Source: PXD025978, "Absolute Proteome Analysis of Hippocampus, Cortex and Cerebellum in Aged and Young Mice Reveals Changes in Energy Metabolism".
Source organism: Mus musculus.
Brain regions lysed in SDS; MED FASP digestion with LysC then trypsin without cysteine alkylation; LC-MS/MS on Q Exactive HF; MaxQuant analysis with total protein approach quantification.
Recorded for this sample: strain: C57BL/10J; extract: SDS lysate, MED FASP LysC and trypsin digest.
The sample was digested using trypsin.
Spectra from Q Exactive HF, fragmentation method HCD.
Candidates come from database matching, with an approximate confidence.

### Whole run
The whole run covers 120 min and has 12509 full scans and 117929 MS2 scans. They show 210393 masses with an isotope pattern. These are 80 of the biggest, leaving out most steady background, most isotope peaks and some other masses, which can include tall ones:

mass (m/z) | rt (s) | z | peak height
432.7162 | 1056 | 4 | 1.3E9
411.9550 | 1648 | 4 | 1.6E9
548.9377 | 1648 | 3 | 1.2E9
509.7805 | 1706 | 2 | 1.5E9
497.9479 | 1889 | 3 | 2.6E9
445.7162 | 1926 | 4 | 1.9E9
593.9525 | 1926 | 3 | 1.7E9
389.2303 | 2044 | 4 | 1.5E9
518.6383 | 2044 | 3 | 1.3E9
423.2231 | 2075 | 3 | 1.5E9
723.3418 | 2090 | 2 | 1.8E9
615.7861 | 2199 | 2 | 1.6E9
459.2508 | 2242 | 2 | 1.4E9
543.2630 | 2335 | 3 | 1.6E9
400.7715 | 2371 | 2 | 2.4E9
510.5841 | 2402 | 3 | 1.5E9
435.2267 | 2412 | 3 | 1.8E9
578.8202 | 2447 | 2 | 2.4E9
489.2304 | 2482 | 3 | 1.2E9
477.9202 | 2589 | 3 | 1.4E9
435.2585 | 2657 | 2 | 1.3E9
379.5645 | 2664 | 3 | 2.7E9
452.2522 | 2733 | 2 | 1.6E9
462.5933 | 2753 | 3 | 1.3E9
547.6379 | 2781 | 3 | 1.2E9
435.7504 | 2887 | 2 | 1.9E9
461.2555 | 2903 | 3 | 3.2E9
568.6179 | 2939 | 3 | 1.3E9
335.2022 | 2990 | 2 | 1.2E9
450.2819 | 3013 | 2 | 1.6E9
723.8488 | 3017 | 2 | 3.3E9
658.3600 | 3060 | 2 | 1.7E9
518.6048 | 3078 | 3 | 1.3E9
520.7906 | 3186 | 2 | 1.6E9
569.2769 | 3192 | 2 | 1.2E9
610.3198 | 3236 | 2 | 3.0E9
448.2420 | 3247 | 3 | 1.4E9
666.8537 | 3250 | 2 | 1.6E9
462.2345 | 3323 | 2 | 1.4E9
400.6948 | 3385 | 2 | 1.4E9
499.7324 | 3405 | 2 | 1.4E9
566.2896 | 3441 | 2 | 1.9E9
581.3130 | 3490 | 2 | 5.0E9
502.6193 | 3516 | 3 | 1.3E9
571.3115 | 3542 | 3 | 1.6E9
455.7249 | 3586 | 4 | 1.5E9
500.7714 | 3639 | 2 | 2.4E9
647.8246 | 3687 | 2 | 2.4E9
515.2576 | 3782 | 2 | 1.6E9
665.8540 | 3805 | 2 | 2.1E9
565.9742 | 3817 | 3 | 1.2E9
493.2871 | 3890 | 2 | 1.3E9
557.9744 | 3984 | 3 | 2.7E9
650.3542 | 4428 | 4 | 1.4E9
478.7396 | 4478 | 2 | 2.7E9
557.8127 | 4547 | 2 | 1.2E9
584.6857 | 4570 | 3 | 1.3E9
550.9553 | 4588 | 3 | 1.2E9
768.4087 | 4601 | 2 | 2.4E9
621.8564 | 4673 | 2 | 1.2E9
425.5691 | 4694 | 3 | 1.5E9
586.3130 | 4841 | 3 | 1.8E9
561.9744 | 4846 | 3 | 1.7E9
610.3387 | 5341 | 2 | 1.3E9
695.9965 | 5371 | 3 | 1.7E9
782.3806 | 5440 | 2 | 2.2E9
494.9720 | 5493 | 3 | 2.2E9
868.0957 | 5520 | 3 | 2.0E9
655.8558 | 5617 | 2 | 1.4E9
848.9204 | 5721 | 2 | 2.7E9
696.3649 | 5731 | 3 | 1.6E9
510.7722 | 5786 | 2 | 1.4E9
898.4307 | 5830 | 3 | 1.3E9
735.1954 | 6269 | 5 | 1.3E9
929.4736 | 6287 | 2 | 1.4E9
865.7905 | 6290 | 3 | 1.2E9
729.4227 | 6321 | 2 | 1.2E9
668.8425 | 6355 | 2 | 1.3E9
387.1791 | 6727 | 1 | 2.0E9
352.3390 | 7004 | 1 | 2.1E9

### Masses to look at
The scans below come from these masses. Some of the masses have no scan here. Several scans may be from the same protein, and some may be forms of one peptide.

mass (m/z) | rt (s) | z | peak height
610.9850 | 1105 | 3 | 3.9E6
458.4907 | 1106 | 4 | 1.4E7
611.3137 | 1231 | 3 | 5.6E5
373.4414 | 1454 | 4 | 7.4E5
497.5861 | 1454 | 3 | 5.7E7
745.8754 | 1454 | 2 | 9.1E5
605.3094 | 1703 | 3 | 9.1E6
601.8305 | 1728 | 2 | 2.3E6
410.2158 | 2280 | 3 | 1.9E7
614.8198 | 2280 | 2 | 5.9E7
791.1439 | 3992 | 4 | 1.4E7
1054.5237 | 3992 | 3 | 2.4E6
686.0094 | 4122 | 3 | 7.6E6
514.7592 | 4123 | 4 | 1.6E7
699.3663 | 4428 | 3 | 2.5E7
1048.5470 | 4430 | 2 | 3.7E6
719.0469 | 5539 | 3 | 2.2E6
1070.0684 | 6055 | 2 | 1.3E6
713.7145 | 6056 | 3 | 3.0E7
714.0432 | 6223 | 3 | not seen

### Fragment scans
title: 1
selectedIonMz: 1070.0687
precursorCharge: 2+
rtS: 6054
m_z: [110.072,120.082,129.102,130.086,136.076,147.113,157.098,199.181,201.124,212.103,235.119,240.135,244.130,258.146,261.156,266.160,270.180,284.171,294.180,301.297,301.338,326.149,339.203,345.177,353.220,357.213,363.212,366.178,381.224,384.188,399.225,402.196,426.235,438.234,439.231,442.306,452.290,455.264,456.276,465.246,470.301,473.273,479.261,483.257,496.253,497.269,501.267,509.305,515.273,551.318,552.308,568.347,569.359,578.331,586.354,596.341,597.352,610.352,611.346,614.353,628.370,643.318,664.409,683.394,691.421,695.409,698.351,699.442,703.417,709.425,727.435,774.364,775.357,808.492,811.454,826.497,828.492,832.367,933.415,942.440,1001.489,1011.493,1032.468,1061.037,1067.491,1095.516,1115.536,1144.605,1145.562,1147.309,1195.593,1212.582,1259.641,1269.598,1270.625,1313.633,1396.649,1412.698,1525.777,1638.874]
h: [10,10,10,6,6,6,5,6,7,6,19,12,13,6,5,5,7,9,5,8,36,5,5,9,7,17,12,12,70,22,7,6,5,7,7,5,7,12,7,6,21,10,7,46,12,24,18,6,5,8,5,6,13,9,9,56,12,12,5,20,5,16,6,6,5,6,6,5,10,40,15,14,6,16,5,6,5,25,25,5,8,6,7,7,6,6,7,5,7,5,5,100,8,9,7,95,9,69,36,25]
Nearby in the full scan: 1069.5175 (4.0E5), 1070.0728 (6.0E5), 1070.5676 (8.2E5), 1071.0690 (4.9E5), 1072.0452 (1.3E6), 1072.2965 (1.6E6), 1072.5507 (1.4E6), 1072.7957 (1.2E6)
Peptide: GTVSGVLLVTPNNIMFDPHK (confident)
Fragment annotation: 110.072 is imm H | 120.082 is imm F | 129.102 is y1-H2O | 130.086 is y1-NH3 | 147.113 is y1 | 157.098 is int. GV | 201.124 is int. TV | 212.103 is int. PN | 235.119 is int. PH | 240.135 is b3-H2O | 244.130 is int. VSG | 258.146 is b3 | 266.160 is y2-H2O | 270.180 is int. GVL | 284.171 is y2 | 326.149 is int. PNN | 345.177 is b4 | 357.213 is int. SGVL | 363.212 is y3-H2O | 381.224 is y3 | 384.188 is b5-H2O | 402.196 is b5 | 439.231 is int. PNNI | 473.273 is a6 | 483.257 is b6-H2O | 496.253 is y4 | 501.267 is b6 | 586.354 is a7 | 596.341 is b7-H2O | 614.353 is b7 | 643.318 is y5 | 698.351 is y12-NH3²⁺ | 699.442 is a8 | 709.425 is b8-H2O | 727.435 is b8 | 774.364 is y6 | 808.492 is b9-H2O | 826.497 is b9 | 1001.489 is y8 | 1115.536 is y9 | 1212.582 is y10 | 1313.633 is y11 | 1412.698 is y12 | 1525.777 is y13 | 1638.874 is y14

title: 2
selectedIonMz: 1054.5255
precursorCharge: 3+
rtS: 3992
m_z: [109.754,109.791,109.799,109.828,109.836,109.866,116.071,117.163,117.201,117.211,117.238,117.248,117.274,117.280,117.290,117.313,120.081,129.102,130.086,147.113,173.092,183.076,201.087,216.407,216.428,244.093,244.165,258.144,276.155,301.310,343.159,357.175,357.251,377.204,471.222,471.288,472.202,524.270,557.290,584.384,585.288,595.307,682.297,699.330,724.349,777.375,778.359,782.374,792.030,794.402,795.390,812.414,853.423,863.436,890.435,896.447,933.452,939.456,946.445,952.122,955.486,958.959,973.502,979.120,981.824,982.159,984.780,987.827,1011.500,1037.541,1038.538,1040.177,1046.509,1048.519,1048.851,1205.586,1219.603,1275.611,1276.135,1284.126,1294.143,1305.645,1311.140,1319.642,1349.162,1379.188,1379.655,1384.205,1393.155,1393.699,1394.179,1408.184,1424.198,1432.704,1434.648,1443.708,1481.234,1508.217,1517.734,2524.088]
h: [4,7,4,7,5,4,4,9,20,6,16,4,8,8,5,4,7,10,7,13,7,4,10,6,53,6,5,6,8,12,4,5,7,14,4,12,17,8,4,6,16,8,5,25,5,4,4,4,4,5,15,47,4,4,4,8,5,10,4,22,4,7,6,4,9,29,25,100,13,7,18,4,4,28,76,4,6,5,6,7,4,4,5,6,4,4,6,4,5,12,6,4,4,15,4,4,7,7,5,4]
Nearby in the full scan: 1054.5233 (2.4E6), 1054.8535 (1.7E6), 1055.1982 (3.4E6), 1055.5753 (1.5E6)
Peptide: EAPPASTVSGIRPARVVSSTSEEEEAFTEK (fairly confident)
Fragment annotation: 120.081 is imm F | 129.102 is y1-H2O | 130.086 is y1-NH3 | 147.113 is y1 | 173.092 is a2 | 183.076 is b2-H2O | 201.087 is b2 | 258.144 is y2-H2O | 276.155 is y2 | 357.175 is int. PAST | 377.204 is y3 | 524.270 is y4 | 595.307 is y5 | 724.349 is y6 | 987.827 is y28³⁺ | 1048.519 is precursor-H2O³⁺ | 1048.851 is precursor-NH3³⁺ | 1219.603 is b24²⁺ | 1275.611 is b25-NH3²⁺ | 1284.126 is b25²⁺ | 1311.140 is b26-NH3²⁺ | 1319.642 is b26²⁺ | 1384.205 is y26²⁺ | 1424.198 is y27-NH3²⁺ | 1432.704 is y27²⁺ | 1443.708 is b28²⁺ | 1481.234 is y28²⁺ | 1508.217 is b29²⁺

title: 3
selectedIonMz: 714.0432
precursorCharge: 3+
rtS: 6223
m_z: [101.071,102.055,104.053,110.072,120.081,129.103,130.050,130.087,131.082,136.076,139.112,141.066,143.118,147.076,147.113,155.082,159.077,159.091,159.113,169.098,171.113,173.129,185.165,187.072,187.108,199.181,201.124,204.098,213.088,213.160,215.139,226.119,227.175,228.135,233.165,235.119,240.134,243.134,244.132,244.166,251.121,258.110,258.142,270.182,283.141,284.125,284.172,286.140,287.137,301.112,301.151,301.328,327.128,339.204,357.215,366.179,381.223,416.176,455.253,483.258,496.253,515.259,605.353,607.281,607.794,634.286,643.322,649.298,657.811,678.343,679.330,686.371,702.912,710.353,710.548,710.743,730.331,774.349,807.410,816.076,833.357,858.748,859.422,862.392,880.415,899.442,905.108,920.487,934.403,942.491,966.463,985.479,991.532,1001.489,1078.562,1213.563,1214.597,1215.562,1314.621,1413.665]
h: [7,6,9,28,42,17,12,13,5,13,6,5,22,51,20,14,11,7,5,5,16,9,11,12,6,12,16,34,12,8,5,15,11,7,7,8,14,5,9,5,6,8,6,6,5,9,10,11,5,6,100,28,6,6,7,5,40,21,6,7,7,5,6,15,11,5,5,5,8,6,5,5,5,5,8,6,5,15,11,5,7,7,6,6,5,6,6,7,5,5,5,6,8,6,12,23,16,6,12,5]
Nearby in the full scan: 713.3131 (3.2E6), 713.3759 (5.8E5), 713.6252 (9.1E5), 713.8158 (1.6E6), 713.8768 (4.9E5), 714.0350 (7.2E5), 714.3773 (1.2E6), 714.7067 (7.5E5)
Against scan 1, the neutral mass is about 0.98 Da heavier. Shared peaks include that scan's b3, y1, y2, y3, y4, y5, y6 and y8. Moved by the same mass: scan 1's y10 to 1213.563, y11 to 1314.621, y12 to 1413.665.
Peptide: GTVSGVLLVTPN[Deamidated]NIMFDPHK (fairly confident); or GTVSGVLLVTPNN[Deamidated]IMFDPHK (doubtful)
The doubt is over which residue is modified.
Fragment annotation (top candidate): 104.053 is imm M | 110.072 is imm H | 120.081 is imm F | 129.103 is y1-H2O | 130.087 is y1-NH3 | 131.082 is a2 | 141.066 is b2-H2O | 147.113 is y1 | 159.077 is b2 | 240.134 is b3-H2O | 258.142 is b3 | 270.182 is int. GVL | 284.172 is y2 | 327.128 is int. PN[Deamidated]N | 357.215 is int. SGVL | 381.223 is y3 | 483.258 is b6-H2O | 496.253 is y4 | 607.281 is y10²⁺ | 643.322 is y5 | 649.298 is y11-NH3²⁺ | 657.811 is y11²⁺ | 774.349 is y6 | 991.532 is y18²⁺ | 1001.489 is y8 | 1213.563 is y10 | 1314.621 is y11 | 1413.665 is y12

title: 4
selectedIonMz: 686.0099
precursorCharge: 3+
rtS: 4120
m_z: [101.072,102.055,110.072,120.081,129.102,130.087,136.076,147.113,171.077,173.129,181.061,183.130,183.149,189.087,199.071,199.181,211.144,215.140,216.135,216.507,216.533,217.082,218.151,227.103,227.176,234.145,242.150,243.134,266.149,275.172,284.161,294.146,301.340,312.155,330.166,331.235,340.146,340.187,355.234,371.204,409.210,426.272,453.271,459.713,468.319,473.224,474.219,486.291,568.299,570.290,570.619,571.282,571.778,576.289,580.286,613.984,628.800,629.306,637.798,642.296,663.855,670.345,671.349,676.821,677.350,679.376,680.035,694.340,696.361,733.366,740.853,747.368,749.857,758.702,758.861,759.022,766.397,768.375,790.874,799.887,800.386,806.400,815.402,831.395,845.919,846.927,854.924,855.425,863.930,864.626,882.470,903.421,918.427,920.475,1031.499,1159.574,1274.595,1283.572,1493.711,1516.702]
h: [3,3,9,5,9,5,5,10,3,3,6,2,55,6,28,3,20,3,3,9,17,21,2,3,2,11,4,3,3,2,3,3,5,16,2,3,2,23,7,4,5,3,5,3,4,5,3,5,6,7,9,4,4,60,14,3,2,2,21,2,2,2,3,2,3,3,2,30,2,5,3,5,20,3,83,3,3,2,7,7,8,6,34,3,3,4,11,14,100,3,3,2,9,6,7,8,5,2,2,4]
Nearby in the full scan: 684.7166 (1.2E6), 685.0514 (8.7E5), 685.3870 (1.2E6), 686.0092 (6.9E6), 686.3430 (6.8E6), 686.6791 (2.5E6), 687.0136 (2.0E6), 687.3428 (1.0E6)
Peptide: ESLPIELDQLSGRGSCHSK (confident)
Fragment annotation: 101.072 is imm Q | 102.055 is a1 | 110.072 is imm H | 129.102 is y1-H2O | 130.087 is y1-NH3 | 147.113 is y1 | 183.149 is int. LP-CO | 189.087 is a2 | 199.071 is b2-H2O | 211.144 is int. LP | 215.140 is int. IE-CO | 216.135 is y2-H2O | 217.082 is b2 | 234.145 is y2 | 242.150 is int. QL | 243.134 is int. IE | 312.155 is b3-H2O | 330.166 is b3 | 340.187 is int. PIE | 371.204 is y3 | 409.210 is b4-H2O | 453.271 is int. LPIE | 459.713 is y9²⁺ | 474.219 is y4 | 568.299 is int. PIELD | 571.282 is y11-H2O²⁺ | 571.778 is y11-NH3²⁺ | 576.289 is y16³⁺ | 580.286 is y11²⁺ | 613.984 is y17³⁺ | 628.800 is y12-H2O²⁺ | 629.306 is y12-H2O²⁺+i | 637.798 is y12²⁺ | 694.340 is y13²⁺ | 696.361 is int. PIELDQ | 749.857 is y14-H2O²⁺ | 758.861 is y14²⁺ | 806.400 is y15-H2O²⁺ | 815.402 is y15²⁺ | 831.395 is y8 | 854.924 is y16-H2O²⁺ | 855.425 is y16-NH3²⁺ | 863.930 is y16²⁺ | 903.421 is b17-NH3²⁺ | 918.427 is y9 | 920.475 is y17²⁺ | 1031.499 is y10 | 1159.574 is y11 | 1274.595 is y12 | 1516.702 is y14

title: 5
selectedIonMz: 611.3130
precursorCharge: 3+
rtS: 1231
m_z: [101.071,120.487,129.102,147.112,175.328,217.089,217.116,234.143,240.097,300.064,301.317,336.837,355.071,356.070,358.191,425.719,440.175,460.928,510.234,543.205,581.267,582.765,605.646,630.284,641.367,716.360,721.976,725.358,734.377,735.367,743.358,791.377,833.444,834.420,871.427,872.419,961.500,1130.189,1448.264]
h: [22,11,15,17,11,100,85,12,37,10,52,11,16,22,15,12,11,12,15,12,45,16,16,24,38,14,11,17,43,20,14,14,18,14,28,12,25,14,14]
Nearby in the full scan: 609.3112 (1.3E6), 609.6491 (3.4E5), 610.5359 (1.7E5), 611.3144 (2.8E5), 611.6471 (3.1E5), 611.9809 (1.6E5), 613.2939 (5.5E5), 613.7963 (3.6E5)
Peptide: Q[Deamidated]QRDTIQQVSQRESK (leaning); or QQ[Deamidated]RDTIQQVSQRESK (doubtful)
The doubt is over which residue is modified.
Fragment annotation (top candidate): 101.071 is imm Q | 129.102 is y1-H2O | 147.112 is y1 | 217.116 is y2-NH3 | 234.143 is y2 | 240.097 is b2-H2O | 605.646 is precursor-NH3³⁺ | 630.284 is b5 | 716.360 is y6-H2O | 725.358 is b6-H2O | 734.377 is y6 | 735.367 is b12²⁺ | 743.358 is b6 | 791.377 is b13-NH3²⁺ | 833.444 is y7 | 834.420 is b14-H2O²⁺ | 871.427 is b7 | 961.500 is y8

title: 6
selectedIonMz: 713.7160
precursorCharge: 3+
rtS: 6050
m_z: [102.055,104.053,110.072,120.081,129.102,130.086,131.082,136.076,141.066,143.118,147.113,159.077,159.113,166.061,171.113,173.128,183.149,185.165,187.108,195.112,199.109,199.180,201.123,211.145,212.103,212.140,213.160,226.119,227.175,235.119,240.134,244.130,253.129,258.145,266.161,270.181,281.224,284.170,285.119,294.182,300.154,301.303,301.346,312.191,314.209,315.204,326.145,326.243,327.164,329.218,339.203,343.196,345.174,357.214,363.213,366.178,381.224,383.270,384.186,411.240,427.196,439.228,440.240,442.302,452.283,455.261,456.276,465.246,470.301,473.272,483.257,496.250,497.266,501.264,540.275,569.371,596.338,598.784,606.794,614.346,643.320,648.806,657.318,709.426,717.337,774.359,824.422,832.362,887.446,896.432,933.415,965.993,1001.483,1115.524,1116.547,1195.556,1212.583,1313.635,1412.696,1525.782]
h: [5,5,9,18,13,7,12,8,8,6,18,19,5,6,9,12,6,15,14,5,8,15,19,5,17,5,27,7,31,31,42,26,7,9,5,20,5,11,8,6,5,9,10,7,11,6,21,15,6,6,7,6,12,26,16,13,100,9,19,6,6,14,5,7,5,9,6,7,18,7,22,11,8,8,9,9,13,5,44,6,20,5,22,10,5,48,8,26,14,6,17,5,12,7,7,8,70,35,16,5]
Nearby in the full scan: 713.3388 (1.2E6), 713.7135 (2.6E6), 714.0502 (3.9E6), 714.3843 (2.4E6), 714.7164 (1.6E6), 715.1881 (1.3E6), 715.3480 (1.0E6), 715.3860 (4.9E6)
The same neutral mass as scan 1, in a different charge state and at about the same time. The peaks in common include scan 1's y5, y6, y8, y9, y10, y11, y12 and y13.
Peptide: GTVSGVLLVTPNNIMFDPHK (confident)
Fragment annotation: 104.053 is imm M | 110.072 is imm H | 120.081 is imm F | 129.102 is y1-H2O | 130.086 is y1-NH3 | 131.082 is a2 | 141.066 is b2-H2O | 147.113 is y1 | 159.077 is b2 | 159.113 is int. VS-CO | 171.113 is int. TP-CO | 173.128 is int. TV-CO | 185.165 is int. VL-CO | 187.108 is int. VS | 199.109 is int. TP | 199.180 is int. LL-CO | 201.123 is int. TV | 212.103 is int. PN | 213.160 is int. VL | 226.119 is int. VSG-H2O | 227.175 is int. LL | 235.119 is int. PH | 240.134 is b3-H2O | 244.130 is int. VSG | 258.145 is b3 | 266.161 is y2-H2O | 270.181 is int. GVL | 284.170 is y2 | 314.209 is int. LVT | 326.145 is int. PNN | 326.243 is int. VLL | 327.164 is b4-H2O | 343.196 is int. VSGV | 345.174 is b4 | 357.214 is int. SGVL | 363.213 is y3-H2O | 381.224 is y3 | 384.186 is b5-H2O | 427.196 is int. TPNN | 439.228 is int. PNNI | 473.272 is a6 | 483.257 is b6-H2O | 496.250 is y4 | 501.264 is b6 | 596.338 is b7-H2O | 606.794 is y10²⁺ | 614.346 is b7 | 643.320 is y5 | 648.806 is y11-NH3²⁺ | 657.318 is y11²⁺ | 709.426 is b8-H2O | 717.337 is int. PNNIMF | 774.359 is y6 | 887.446 is y7 | 1001.483 is y8 | 1115.524 is y9 | 1195.556 is y10-NH3 | 1212.583 is y10 | 1313.635 is y11 | 1412.696 is y12 | 1525.782 is y13

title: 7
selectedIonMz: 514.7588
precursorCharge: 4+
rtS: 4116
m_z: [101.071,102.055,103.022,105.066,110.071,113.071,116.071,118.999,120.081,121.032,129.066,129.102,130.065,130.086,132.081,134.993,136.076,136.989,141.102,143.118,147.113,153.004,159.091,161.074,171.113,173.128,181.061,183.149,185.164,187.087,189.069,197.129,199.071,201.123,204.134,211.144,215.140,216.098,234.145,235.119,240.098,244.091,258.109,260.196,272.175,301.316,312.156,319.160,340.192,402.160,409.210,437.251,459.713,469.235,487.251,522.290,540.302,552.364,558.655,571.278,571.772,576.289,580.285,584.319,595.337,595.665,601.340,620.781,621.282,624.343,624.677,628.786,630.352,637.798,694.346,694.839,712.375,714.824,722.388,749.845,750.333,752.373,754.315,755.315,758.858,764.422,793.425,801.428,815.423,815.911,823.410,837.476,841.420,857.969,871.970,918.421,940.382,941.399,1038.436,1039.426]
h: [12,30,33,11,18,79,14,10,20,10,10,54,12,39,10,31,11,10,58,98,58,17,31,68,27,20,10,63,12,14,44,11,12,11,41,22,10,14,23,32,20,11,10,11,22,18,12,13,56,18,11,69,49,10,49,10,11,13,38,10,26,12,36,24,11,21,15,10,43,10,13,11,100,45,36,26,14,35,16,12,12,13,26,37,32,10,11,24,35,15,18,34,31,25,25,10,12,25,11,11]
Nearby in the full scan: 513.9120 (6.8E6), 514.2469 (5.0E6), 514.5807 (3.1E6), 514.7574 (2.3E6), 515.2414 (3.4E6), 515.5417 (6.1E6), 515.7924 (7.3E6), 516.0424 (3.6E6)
Same neutral mass as scan 4, at another charge and at about the same time. Recurring here: that scan's y2, y9, y9²⁺, y11²⁺, y12²⁺, y13²⁺, y14²⁺ and y16³⁺.
Peptide: ESLPIELDQLSGRGSCHSK (fairly confident)
Fragment annotation: 101.071 is imm Q | 102.055 is a1 | 110.071 is imm H | 129.102 is y1-H2O | 130.086 is y1-NH3 | 147.113 is y1 | 199.071 is b2-H2O | 234.145 is y2 | 312.156 is b3-H2O | 409.210 is b4-H2O | 459.713 is y9²⁺ | 522.290 is b5-H2O | 540.302 is b5 | 571.278 is y11-H2O²⁺ | 571.772 is y11-NH3²⁺ | 576.289 is y16³⁺ | 580.285 is y11²⁺ | 637.798 is y12²⁺ | 694.346 is y13²⁺ | 758.858 is y14²⁺ | 764.422 is b7-H2O | 918.421 is y9

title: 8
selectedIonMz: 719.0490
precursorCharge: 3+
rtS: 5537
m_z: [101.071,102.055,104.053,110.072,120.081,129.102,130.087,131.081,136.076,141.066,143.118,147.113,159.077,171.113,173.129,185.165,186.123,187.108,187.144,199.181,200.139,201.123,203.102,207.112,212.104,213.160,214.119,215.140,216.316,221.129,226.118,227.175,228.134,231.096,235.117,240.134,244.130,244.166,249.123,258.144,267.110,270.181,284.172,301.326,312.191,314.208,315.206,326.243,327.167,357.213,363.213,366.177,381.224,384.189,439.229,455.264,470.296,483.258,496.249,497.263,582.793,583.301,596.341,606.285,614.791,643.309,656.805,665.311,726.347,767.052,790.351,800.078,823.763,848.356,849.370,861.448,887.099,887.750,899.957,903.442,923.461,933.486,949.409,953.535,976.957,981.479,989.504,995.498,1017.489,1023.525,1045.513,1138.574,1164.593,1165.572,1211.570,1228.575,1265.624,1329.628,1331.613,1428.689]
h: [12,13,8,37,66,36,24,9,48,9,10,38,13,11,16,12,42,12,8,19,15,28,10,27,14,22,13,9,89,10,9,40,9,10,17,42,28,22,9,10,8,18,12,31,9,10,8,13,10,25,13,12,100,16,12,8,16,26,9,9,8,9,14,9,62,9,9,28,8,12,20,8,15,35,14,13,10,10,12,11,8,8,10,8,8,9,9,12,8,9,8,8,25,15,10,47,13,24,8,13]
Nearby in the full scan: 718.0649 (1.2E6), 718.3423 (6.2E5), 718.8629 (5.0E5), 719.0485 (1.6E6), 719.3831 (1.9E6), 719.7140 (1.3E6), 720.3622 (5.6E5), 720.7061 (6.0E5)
Compared with scan 6, this peptide measures about 16.00 Da heavier. The peaks in common include scan 6's b2, b3, y1, y2, y3, y4 and y5. Moved by the same mass, divided by the ion's charge: that scan's y6 to 790.351, y7 to 903.442, y8 to 1017.489, y10 to 1228.575, y10²⁺ to 614.791.
Peptide: GTVSGVLLVTPNNIM[Oxidation]FDPHK (fairly confident)
Fragment annotation: 104.053 is imm M | 110.072 is imm H | 120.081 is imm F | 129.102 is y1-H2O | 130.087 is y1-NH3 | 131.081 is a2 | 141.066 is b2-H2O | 147.113 is y1 | 159.077 is b2 | 226.118 is int. VSG-H2O | 240.134 is b3-H2O | 244.130 is int. VSG | 258.144 is b3 | 270.181 is int. GVL | 284.172 is y2 | 314.208 is int. LVT | 326.243 is int. VLL | 327.167 is b4-H2O | 357.213 is int. SGVL | 363.213 is y3-H2O | 381.224 is y3 | 384.189 is b5-H2O | 439.229 is int. PNNI | 483.258 is b6-H2O | 496.249 is y4 | 582.793 is y10-CH4SO²⁺ | 596.341 is b7-H2O | 606.285 is y10-NH3²⁺ | 614.791 is y10²⁺ | 643.309 is y5 | 656.805 is y11-NH3²⁺ | 665.311 is y11²⁺ | 790.351 is y6 | 903.442 is y7 | 1017.489 is y8 | 1211.570 is y10-NH3 | 1228.575 is y10 | 1265.624 is y11-CH4SO | 1329.628 is y11 | 1428.689 is y12

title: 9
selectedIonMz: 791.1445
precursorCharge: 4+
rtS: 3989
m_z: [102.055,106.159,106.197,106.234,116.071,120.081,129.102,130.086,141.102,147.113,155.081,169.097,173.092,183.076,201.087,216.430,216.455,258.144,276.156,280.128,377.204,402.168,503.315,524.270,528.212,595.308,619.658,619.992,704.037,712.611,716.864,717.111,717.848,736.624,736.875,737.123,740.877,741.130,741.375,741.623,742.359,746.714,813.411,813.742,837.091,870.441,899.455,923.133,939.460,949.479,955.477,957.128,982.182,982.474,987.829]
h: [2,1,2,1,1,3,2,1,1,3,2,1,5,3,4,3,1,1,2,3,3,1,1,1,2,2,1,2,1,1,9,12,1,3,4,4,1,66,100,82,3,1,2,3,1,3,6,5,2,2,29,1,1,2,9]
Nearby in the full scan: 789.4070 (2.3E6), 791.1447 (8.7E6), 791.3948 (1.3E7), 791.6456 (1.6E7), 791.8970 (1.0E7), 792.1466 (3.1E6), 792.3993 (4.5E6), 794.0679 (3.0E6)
The same neutral mass as scan 2, in a different charge state and at about the same time. Shared peaks include that scan's b2, y1, y2, y3, y4, y5 and y28³⁺.
Peptide: EAPPASTVSGIRPARVVSSTSEEEEAFTEK (fairly confident)
Fragment annotation: 102.055 is a1 | 120.081 is imm F | 129.102 is y1-H2O | 130.086 is y1-NH3 | 147.113 is y1 | 173.092 is a2 | 183.076 is b2-H2O | 201.087 is b2 | 258.144 is y2-H2O | 276.156 is y2 | 280.128 is b3-H2O | 377.204 is y3 | 524.270 is y4 | 595.308 is y5 | 716.864 is y27⁴⁺ | 717.111 is y27⁴⁺+i | 741.130 is y28⁴⁺ | 741.375 is y28⁴⁺+i | 741.623 is y28⁴⁺+2i | 813.411 is b24³⁺ | 813.742 is b24³⁺+i | 870.441 is y24³⁺ | 899.455 is y25³⁺ | 923.133 is y26³⁺ | 955.477 is y27³⁺ | 987.829 is y28³⁺

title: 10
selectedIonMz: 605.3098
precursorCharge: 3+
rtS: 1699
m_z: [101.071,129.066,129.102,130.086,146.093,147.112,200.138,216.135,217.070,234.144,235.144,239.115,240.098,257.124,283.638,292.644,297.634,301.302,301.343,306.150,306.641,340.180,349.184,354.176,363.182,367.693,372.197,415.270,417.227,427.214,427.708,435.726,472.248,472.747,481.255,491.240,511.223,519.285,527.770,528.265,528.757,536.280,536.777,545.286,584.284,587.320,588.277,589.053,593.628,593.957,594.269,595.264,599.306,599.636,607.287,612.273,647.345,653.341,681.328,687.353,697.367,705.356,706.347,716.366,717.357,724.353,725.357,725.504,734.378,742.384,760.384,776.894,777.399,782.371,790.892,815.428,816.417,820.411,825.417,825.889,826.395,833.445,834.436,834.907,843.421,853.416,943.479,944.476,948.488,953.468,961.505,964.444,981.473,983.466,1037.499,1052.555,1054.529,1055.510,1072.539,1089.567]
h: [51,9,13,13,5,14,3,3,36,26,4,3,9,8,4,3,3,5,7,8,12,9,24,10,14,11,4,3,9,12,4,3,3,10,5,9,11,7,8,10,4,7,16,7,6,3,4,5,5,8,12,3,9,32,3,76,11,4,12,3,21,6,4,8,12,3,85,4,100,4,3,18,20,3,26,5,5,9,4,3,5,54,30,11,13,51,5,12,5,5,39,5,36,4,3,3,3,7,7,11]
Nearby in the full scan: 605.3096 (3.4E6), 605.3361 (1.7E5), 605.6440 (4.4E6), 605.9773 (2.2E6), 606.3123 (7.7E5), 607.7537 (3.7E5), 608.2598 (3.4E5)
Peptide: [Gln->pyro-Glu]-QQRDTIQQVSQRESK (confident)
Fragment annotation: 101.071 is imm Q | 129.102 is y1-H2O | 130.086 is y1-NH3 | 147.112 is y1 | 216.135 is y2-H2O | 234.144 is y2 | 240.098 is b2 | 257.124 is int. QQ | 297.634 is b5-H2O²⁺ | 306.641 is b5²⁺ | 354.176 is b6-H2O²⁺ | 367.693 is y6²⁺ | 372.197 is int. SQR | 417.227 is y7²⁺ | 427.214 is b7²⁺ | 472.248 is y8-H2O²⁺ | 472.747 is y8-NH3²⁺ | 481.255 is y8²⁺ | 491.240 is b8²⁺ | 511.223 is b4 | 519.285 is y4 | 536.280 is y9-H2O²⁺ | 536.777 is y9-NH3²⁺ | 545.286 is y9²⁺ | 599.306 is precursor-H2O³⁺ | 599.636 is precursor-NH3³⁺ | 612.273 is b5 | 647.345 is y5 | 697.367 is a6 | 716.366 is y6-H2O | 717.357 is y6-NH3 | 725.357 is b6 | 734.378 is y6 | 782.371 is b13-NH3²⁺ | 790.892 is b13²⁺ | 815.428 is y7-H2O | 816.417 is y7-NH3 | 825.417 is a7 | 825.889 is b14-NH3²⁺ | 826.395 is b14-NH3²⁺+i | 833.445 is y7 | 853.416 is b7 | 944.476 is y8-NH3 | 961.505 is y8 | 964.444 is b8-NH3 | 981.473 is b8 | 1072.539 is y9-NH3 | 1089.567 is y9

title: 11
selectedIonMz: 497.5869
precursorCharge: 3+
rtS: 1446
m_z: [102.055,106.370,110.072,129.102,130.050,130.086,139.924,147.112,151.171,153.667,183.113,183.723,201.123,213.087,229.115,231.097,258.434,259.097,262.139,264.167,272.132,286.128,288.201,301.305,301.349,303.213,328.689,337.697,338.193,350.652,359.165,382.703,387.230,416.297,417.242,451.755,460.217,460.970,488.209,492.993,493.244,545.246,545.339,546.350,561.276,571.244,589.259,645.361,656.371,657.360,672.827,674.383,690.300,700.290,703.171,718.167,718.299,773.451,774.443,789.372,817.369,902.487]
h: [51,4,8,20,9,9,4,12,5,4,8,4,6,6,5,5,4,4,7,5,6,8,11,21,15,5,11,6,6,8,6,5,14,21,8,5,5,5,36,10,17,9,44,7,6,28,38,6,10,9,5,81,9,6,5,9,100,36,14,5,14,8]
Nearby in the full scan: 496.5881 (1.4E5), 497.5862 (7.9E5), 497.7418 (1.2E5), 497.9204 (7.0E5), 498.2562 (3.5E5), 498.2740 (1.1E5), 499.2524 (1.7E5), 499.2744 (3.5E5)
Peptide: RDSETEVEELRK (confident)
Fragment annotation: 102.055 is imm E | 129.102 is y1-H2O | 130.086 is y1-NH3 | 147.112 is y1 | 213.087 is int. ET-H2O | 231.097 is int. ET | 264.167 is y4-H2O²⁺ | 272.132 is b2 | 286.128 is b5-H2O²⁺ | 303.213 is y2 | 328.689 is y5-H2O²⁺ | 337.697 is y5²⁺ | 350.652 is b6-H2O²⁺ | 359.165 is b3 | 387.230 is y6²⁺ | 416.297 is y3 | 451.755 is y7²⁺ | 460.217 is a4 | 488.209 is b4 | 545.339 is y4 | 571.244 is b5-H2O | 589.259 is b5 | 656.371 is y5-H2O | 657.360 is y5-NH3 | 672.827 is b11²⁺ | 674.383 is y5 | 690.300 is a6 | 700.290 is b6-H2O | 718.299 is b6 | 773.451 is y6 | 789.372 is a7 | 817.369 is b7 | 902.487 is y7

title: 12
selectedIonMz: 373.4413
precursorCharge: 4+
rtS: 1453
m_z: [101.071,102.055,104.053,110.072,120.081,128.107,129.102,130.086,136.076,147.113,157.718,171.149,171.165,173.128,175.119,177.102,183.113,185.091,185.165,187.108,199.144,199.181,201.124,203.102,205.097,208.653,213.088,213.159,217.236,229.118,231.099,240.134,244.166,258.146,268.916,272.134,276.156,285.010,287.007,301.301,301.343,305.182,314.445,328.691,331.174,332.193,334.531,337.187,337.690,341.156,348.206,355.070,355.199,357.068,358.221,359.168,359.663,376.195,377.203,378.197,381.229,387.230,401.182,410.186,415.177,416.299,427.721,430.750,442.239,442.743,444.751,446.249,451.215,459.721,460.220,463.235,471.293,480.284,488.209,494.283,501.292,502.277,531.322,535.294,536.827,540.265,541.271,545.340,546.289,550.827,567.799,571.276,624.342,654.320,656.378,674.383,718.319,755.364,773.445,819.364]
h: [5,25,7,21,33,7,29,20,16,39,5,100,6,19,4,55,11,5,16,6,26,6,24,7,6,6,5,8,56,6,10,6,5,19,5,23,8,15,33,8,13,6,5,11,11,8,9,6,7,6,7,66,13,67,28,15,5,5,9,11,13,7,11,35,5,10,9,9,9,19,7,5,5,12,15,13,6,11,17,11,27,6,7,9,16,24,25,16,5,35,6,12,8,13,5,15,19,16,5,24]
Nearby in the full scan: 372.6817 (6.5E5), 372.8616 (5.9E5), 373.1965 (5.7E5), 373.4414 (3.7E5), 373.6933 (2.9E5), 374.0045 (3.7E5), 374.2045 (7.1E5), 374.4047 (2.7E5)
Same neutral mass as scan 11, in a different charge state and at about the same time. Shared peaks include that scan's b4, y1, y3, y4, y5, y5²⁺, y6 and y6²⁺.
Peptide: RDSETEVEELRK (confident)
Fragment annotation: 102.055 is imm E | 129.102 is y1-H2O | 130.086 is y1-NH3 | 147.113 is y1 | 208.653 is y3²⁺ | 272.134 is b2 | 328.691 is y5-H2O²⁺ | 331.174 is a3 | 337.690 is y5²⁺ | 341.156 is b3-H2O | 359.168 is b3 | 378.197 is y9³⁺ | 387.230 is y6²⁺ | 416.299 is y3 | 442.743 is y7-H2O²⁺ | 488.209 is b4 | 502.277 is y8²⁺ | 545.340 is y4 | 656.378 is y5-H2O | 674.383 is y5 | 773.445 is y6

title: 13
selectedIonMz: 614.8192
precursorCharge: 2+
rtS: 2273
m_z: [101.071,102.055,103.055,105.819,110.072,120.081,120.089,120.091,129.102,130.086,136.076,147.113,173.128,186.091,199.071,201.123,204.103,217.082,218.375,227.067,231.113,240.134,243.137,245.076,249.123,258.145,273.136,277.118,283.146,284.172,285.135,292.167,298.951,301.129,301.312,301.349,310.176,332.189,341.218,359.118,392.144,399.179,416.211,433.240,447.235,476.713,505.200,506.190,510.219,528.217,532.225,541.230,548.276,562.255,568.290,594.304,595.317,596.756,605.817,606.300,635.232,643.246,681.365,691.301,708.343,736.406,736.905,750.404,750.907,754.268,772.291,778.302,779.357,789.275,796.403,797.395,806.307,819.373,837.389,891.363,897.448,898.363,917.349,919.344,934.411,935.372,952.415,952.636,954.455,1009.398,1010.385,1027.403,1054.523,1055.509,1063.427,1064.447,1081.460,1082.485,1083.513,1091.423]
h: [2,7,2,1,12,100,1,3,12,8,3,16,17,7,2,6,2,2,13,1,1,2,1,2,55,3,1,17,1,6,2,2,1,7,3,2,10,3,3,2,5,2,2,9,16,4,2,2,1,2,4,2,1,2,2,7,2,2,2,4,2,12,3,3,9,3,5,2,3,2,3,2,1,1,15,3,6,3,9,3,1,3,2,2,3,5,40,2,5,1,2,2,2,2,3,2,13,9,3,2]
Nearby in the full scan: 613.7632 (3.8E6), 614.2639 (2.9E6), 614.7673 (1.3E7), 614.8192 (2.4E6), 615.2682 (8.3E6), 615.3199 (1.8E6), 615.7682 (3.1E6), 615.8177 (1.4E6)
Peptide: RFYTIDTGQK (confident)
Fragment annotation: 101.071 is imm Q | 120.081 is imm F | 129.102 is y1-H2O | 130.086 is y1-NH3 | 136.076 is imm Y | 147.113 is y1 | 258.145 is y2-NH3 | 332.189 is y3 | 416.211 is y4-NH3 | 433.240 is y4 | 548.276 is y5 | 568.290 is b4 | 605.817 is precursor-H2O²⁺ | 606.300 is precursor-NH3²⁺ | 681.365 is b5 | 779.357 is b6-NH3 | 796.403 is b6 | 897.448 is b7 | 954.455 is b8 | 1054.523 is y9-H2O | 1055.509 is y9-NH3
Another precursor seems to contribute: FEDENFHYK, 2+, precursor 614.77. Ions: 277.118 is b2 | 310.176 is y2 | 392.144 is b3 | 447.235 is y3 | 594.304 is y4 | 635.232 is b5 | 708.343 is y5 | 837.389 is y6 | 952.415 is y7 | 1081.460 is y8

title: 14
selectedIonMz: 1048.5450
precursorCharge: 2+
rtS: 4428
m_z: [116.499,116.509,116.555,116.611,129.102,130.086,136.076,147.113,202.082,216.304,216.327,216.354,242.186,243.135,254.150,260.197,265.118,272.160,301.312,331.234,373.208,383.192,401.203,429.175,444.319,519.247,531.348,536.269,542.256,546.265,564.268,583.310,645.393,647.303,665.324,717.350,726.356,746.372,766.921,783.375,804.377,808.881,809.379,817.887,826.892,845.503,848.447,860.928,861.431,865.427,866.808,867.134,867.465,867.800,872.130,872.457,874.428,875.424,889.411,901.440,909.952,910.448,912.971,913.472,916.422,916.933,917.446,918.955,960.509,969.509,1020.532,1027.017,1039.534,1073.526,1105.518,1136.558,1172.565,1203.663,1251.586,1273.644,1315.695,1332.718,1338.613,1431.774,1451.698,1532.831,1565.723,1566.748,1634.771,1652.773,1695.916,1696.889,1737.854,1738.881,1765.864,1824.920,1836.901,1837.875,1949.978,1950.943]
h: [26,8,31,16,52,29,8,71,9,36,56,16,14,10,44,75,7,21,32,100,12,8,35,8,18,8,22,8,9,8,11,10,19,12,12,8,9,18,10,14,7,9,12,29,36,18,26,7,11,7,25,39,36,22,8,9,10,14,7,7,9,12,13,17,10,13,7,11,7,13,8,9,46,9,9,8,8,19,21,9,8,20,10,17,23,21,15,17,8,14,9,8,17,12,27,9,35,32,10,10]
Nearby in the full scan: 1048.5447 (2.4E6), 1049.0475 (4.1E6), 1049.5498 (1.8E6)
Peptide: GTIEYTVESRDSLNSIALK (confident)
Fragment annotation: 129.102 is y1-H2O | 130.086 is y1-NH3 | 136.076 is imm Y | 147.113 is y1 | 202.082 is int. NS | 242.186 is y2-H2O | 243.135 is int. IE | 254.150 is b3-H2O | 260.197 is y2 | 265.118 is int. YT | 272.160 is b3 | 331.234 is y3 | 373.208 is a4 | 383.192 is b4-H2O | 401.203 is b4 | 444.319 is y4 | 531.348 is y5 | 536.269 is a5 | 546.265 is b5-H2O | 564.268 is b5 | 645.393 is y6 | 647.303 is b6-H2O | 665.324 is b6 | 717.350 is b13-H2O²⁺ | 726.356 is b13²⁺ | 746.372 is b7-H2O | 766.921 is y14²⁺ | 783.375 is b14²⁺ | 817.887 is b15-H2O²⁺ | 826.892 is b15²⁺ | 845.503 is y8 | 848.447 is y15²⁺ | 874.428 is b16-H2O²⁺ | 875.424 is b8-H2O | 909.952 is b17-H2O²⁺ | 910.448 is b17-NH3²⁺ | 912.971 is y16²⁺ | 913.472 is y16²⁺+i | 918.955 is b17²⁺ | 960.509 is y17-H2O²⁺ | 969.509 is y17²⁺ | 1039.534 is precursor-H2O²⁺ | 1136.558 is b10 | 1203.663 is y11 | 1251.586 is b11 | 1315.695 is y12-NH3 | 1332.718 is y12 | 1338.613 is b12 | 1431.774 is y13 | 1451.698 is b13 | 1532.831 is y14 | 1565.723 is b14 | 1634.771 is b15-H2O | 1652.773 is b15 | 1737.854 is a16 | 1765.864 is b16 | 1824.920 is y16 | 1836.901 is b17 | 1949.978 is b18

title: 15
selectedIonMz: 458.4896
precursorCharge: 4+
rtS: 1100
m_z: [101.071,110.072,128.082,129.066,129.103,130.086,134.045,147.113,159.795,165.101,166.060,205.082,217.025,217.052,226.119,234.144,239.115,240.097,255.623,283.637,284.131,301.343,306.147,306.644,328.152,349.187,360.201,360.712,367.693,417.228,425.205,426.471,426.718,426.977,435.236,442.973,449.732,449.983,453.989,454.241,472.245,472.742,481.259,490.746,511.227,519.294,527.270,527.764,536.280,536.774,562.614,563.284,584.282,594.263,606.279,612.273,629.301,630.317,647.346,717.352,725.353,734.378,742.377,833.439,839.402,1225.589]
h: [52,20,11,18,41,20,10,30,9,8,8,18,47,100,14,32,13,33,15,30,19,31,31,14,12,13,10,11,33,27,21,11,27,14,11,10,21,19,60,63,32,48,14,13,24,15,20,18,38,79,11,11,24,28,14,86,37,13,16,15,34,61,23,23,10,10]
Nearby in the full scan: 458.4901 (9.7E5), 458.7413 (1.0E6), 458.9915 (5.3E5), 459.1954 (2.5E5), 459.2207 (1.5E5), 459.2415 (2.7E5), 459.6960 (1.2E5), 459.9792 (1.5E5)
Relative to scan 10, this peptide measures about 17.02 Da heavier. The peaks in common include scan 10's y2, y4, y5, y6, y6²⁺, y7, y7²⁺ and y8²⁺. Shifted by that mass: scan 10's b5 to 629.301, b6 to 742.377.
Peptide: QQRDTIQQVSQRESK (confident)
Fragment annotation: 101.071 is a1 | 129.103 is y1-H2O | 130.086 is y1-NH3 | 147.113 is y1 | 234.144 is y2 | 239.115 is b2-H2O | 240.097 is b2-NH3 | 255.623 is b4-H2O²⁺ | 306.147 is b5-H2O²⁺ | 306.644 is b5-NH3²⁺ | 367.693 is y6²⁺ | 417.228 is y7²⁺ | 426.718 is b7-H2O²⁺ | 435.236 is y11³⁺ | 453.989 is precursor-H2O⁴⁺ | 454.241 is precursor-H2O⁴⁺+i | 472.245 is y8-H2O²⁺ | 472.742 is y8-NH3²⁺ | 481.259 is y8²⁺ | 490.746 is b8-H2O²⁺ | 511.227 is b4-NH3 | 519.294 is y4 | 536.280 is y9-H2O²⁺ | 536.774 is y9-NH3²⁺ | 584.282 is b10-NH3²⁺ | 612.273 is b5-NH3 | 629.301 is b5 | 630.317 is y5-NH3 | 647.346 is y5 | 717.352 is y6-NH3 | 725.353 is b6-NH3 | 734.378 is y6 | 742.377 is b6 | 833.439 is y7

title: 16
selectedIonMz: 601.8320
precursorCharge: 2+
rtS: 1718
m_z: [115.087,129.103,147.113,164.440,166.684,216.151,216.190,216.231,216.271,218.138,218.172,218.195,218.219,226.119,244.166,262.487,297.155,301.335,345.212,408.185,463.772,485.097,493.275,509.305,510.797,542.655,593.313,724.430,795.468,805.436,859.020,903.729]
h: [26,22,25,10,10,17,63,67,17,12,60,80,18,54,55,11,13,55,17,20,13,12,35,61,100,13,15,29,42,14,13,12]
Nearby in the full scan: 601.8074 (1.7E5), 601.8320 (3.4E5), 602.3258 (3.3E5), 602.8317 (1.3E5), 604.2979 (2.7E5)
Peptide: [Gln->pyro-Glu]-QAPQASKPPAPK (leaning)
Fragment annotation: 129.103 is y1-H2O | 147.113 is y1 | 244.166 is y2 | 297.155 is int. APQ | 408.185 is b4 | 509.305 is y5 | 510.797 is y10²⁺ | 593.313 is precursor-NH3²⁺ | 724.430 is y7 | 795.468 is y8

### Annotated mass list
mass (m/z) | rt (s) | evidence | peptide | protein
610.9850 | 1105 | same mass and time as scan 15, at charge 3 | QQRDTIQQVSQRESK | Oxr1
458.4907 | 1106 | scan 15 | QQRDTIQQVSQRESK | Oxr1
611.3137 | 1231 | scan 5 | Q[Deamidated]QRDTIQQVSQRESK (site uncertain) | Oxr1
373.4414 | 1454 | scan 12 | RDSETEVEELRK | Oxr1
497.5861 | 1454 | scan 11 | RDSETEVEELRK | Oxr1
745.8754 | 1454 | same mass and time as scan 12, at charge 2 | RDSETEVEELRK | Oxr1
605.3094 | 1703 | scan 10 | [Gln->pyro-Glu]-QQRDTIQQVSQRESK | Oxr1
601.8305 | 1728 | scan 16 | [Gln->pyro-Glu]-QAPQASKPPAPK (uncertain) | Oxr1, if the peptide is right
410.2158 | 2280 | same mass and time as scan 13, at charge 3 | RFYTIDTGQK | Oxr1
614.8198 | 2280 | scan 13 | RFYTIDTGQK | Oxr1
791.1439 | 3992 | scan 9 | EAPPASTVSGIRPARVVSSTSEEEEAFTEK | Oxr1
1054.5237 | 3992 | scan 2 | EAPPASTVSGIRPARVVSSTSEEEEAFTEK | Oxr1
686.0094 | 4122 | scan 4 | ESLPIELDQLSGRGSCHSK | Oxr1
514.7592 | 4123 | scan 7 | ESLPIELDQLSGRGSCHSK | Oxr1
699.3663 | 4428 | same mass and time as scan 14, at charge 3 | GTIEYTVESRDSLNSIALK | Oxr1
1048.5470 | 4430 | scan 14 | GTIEYTVESRDSLNSIALK | Oxr1
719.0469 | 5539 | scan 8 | GTVSGVLLVTPNNIM[Oxidation]FDPHK | Oxr1
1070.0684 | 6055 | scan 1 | GTVSGVLLVTPNNIMFDPHK | Oxr1
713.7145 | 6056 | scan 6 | GTVSGVLLVTPNNIMFDPHK | Oxr1
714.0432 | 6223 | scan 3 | GTVSGVLLVTPN[Deamidated]NIMFDPHK (site uncertain) | Oxr1

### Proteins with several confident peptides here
- Scans 1, 2, 3, 4, 5, 6, 7, 8, 9, 10, 11, 12, 13, 14 and 15: 7 peptides of Oxidation resistance protein 1 (Oxr1, Q4KMM3). These scans cover residues 69-78, 96-114, 184-213, 227-246, 284-302, 486-497 and 509-523 of its 866 residues. Scan 16 may belong here too.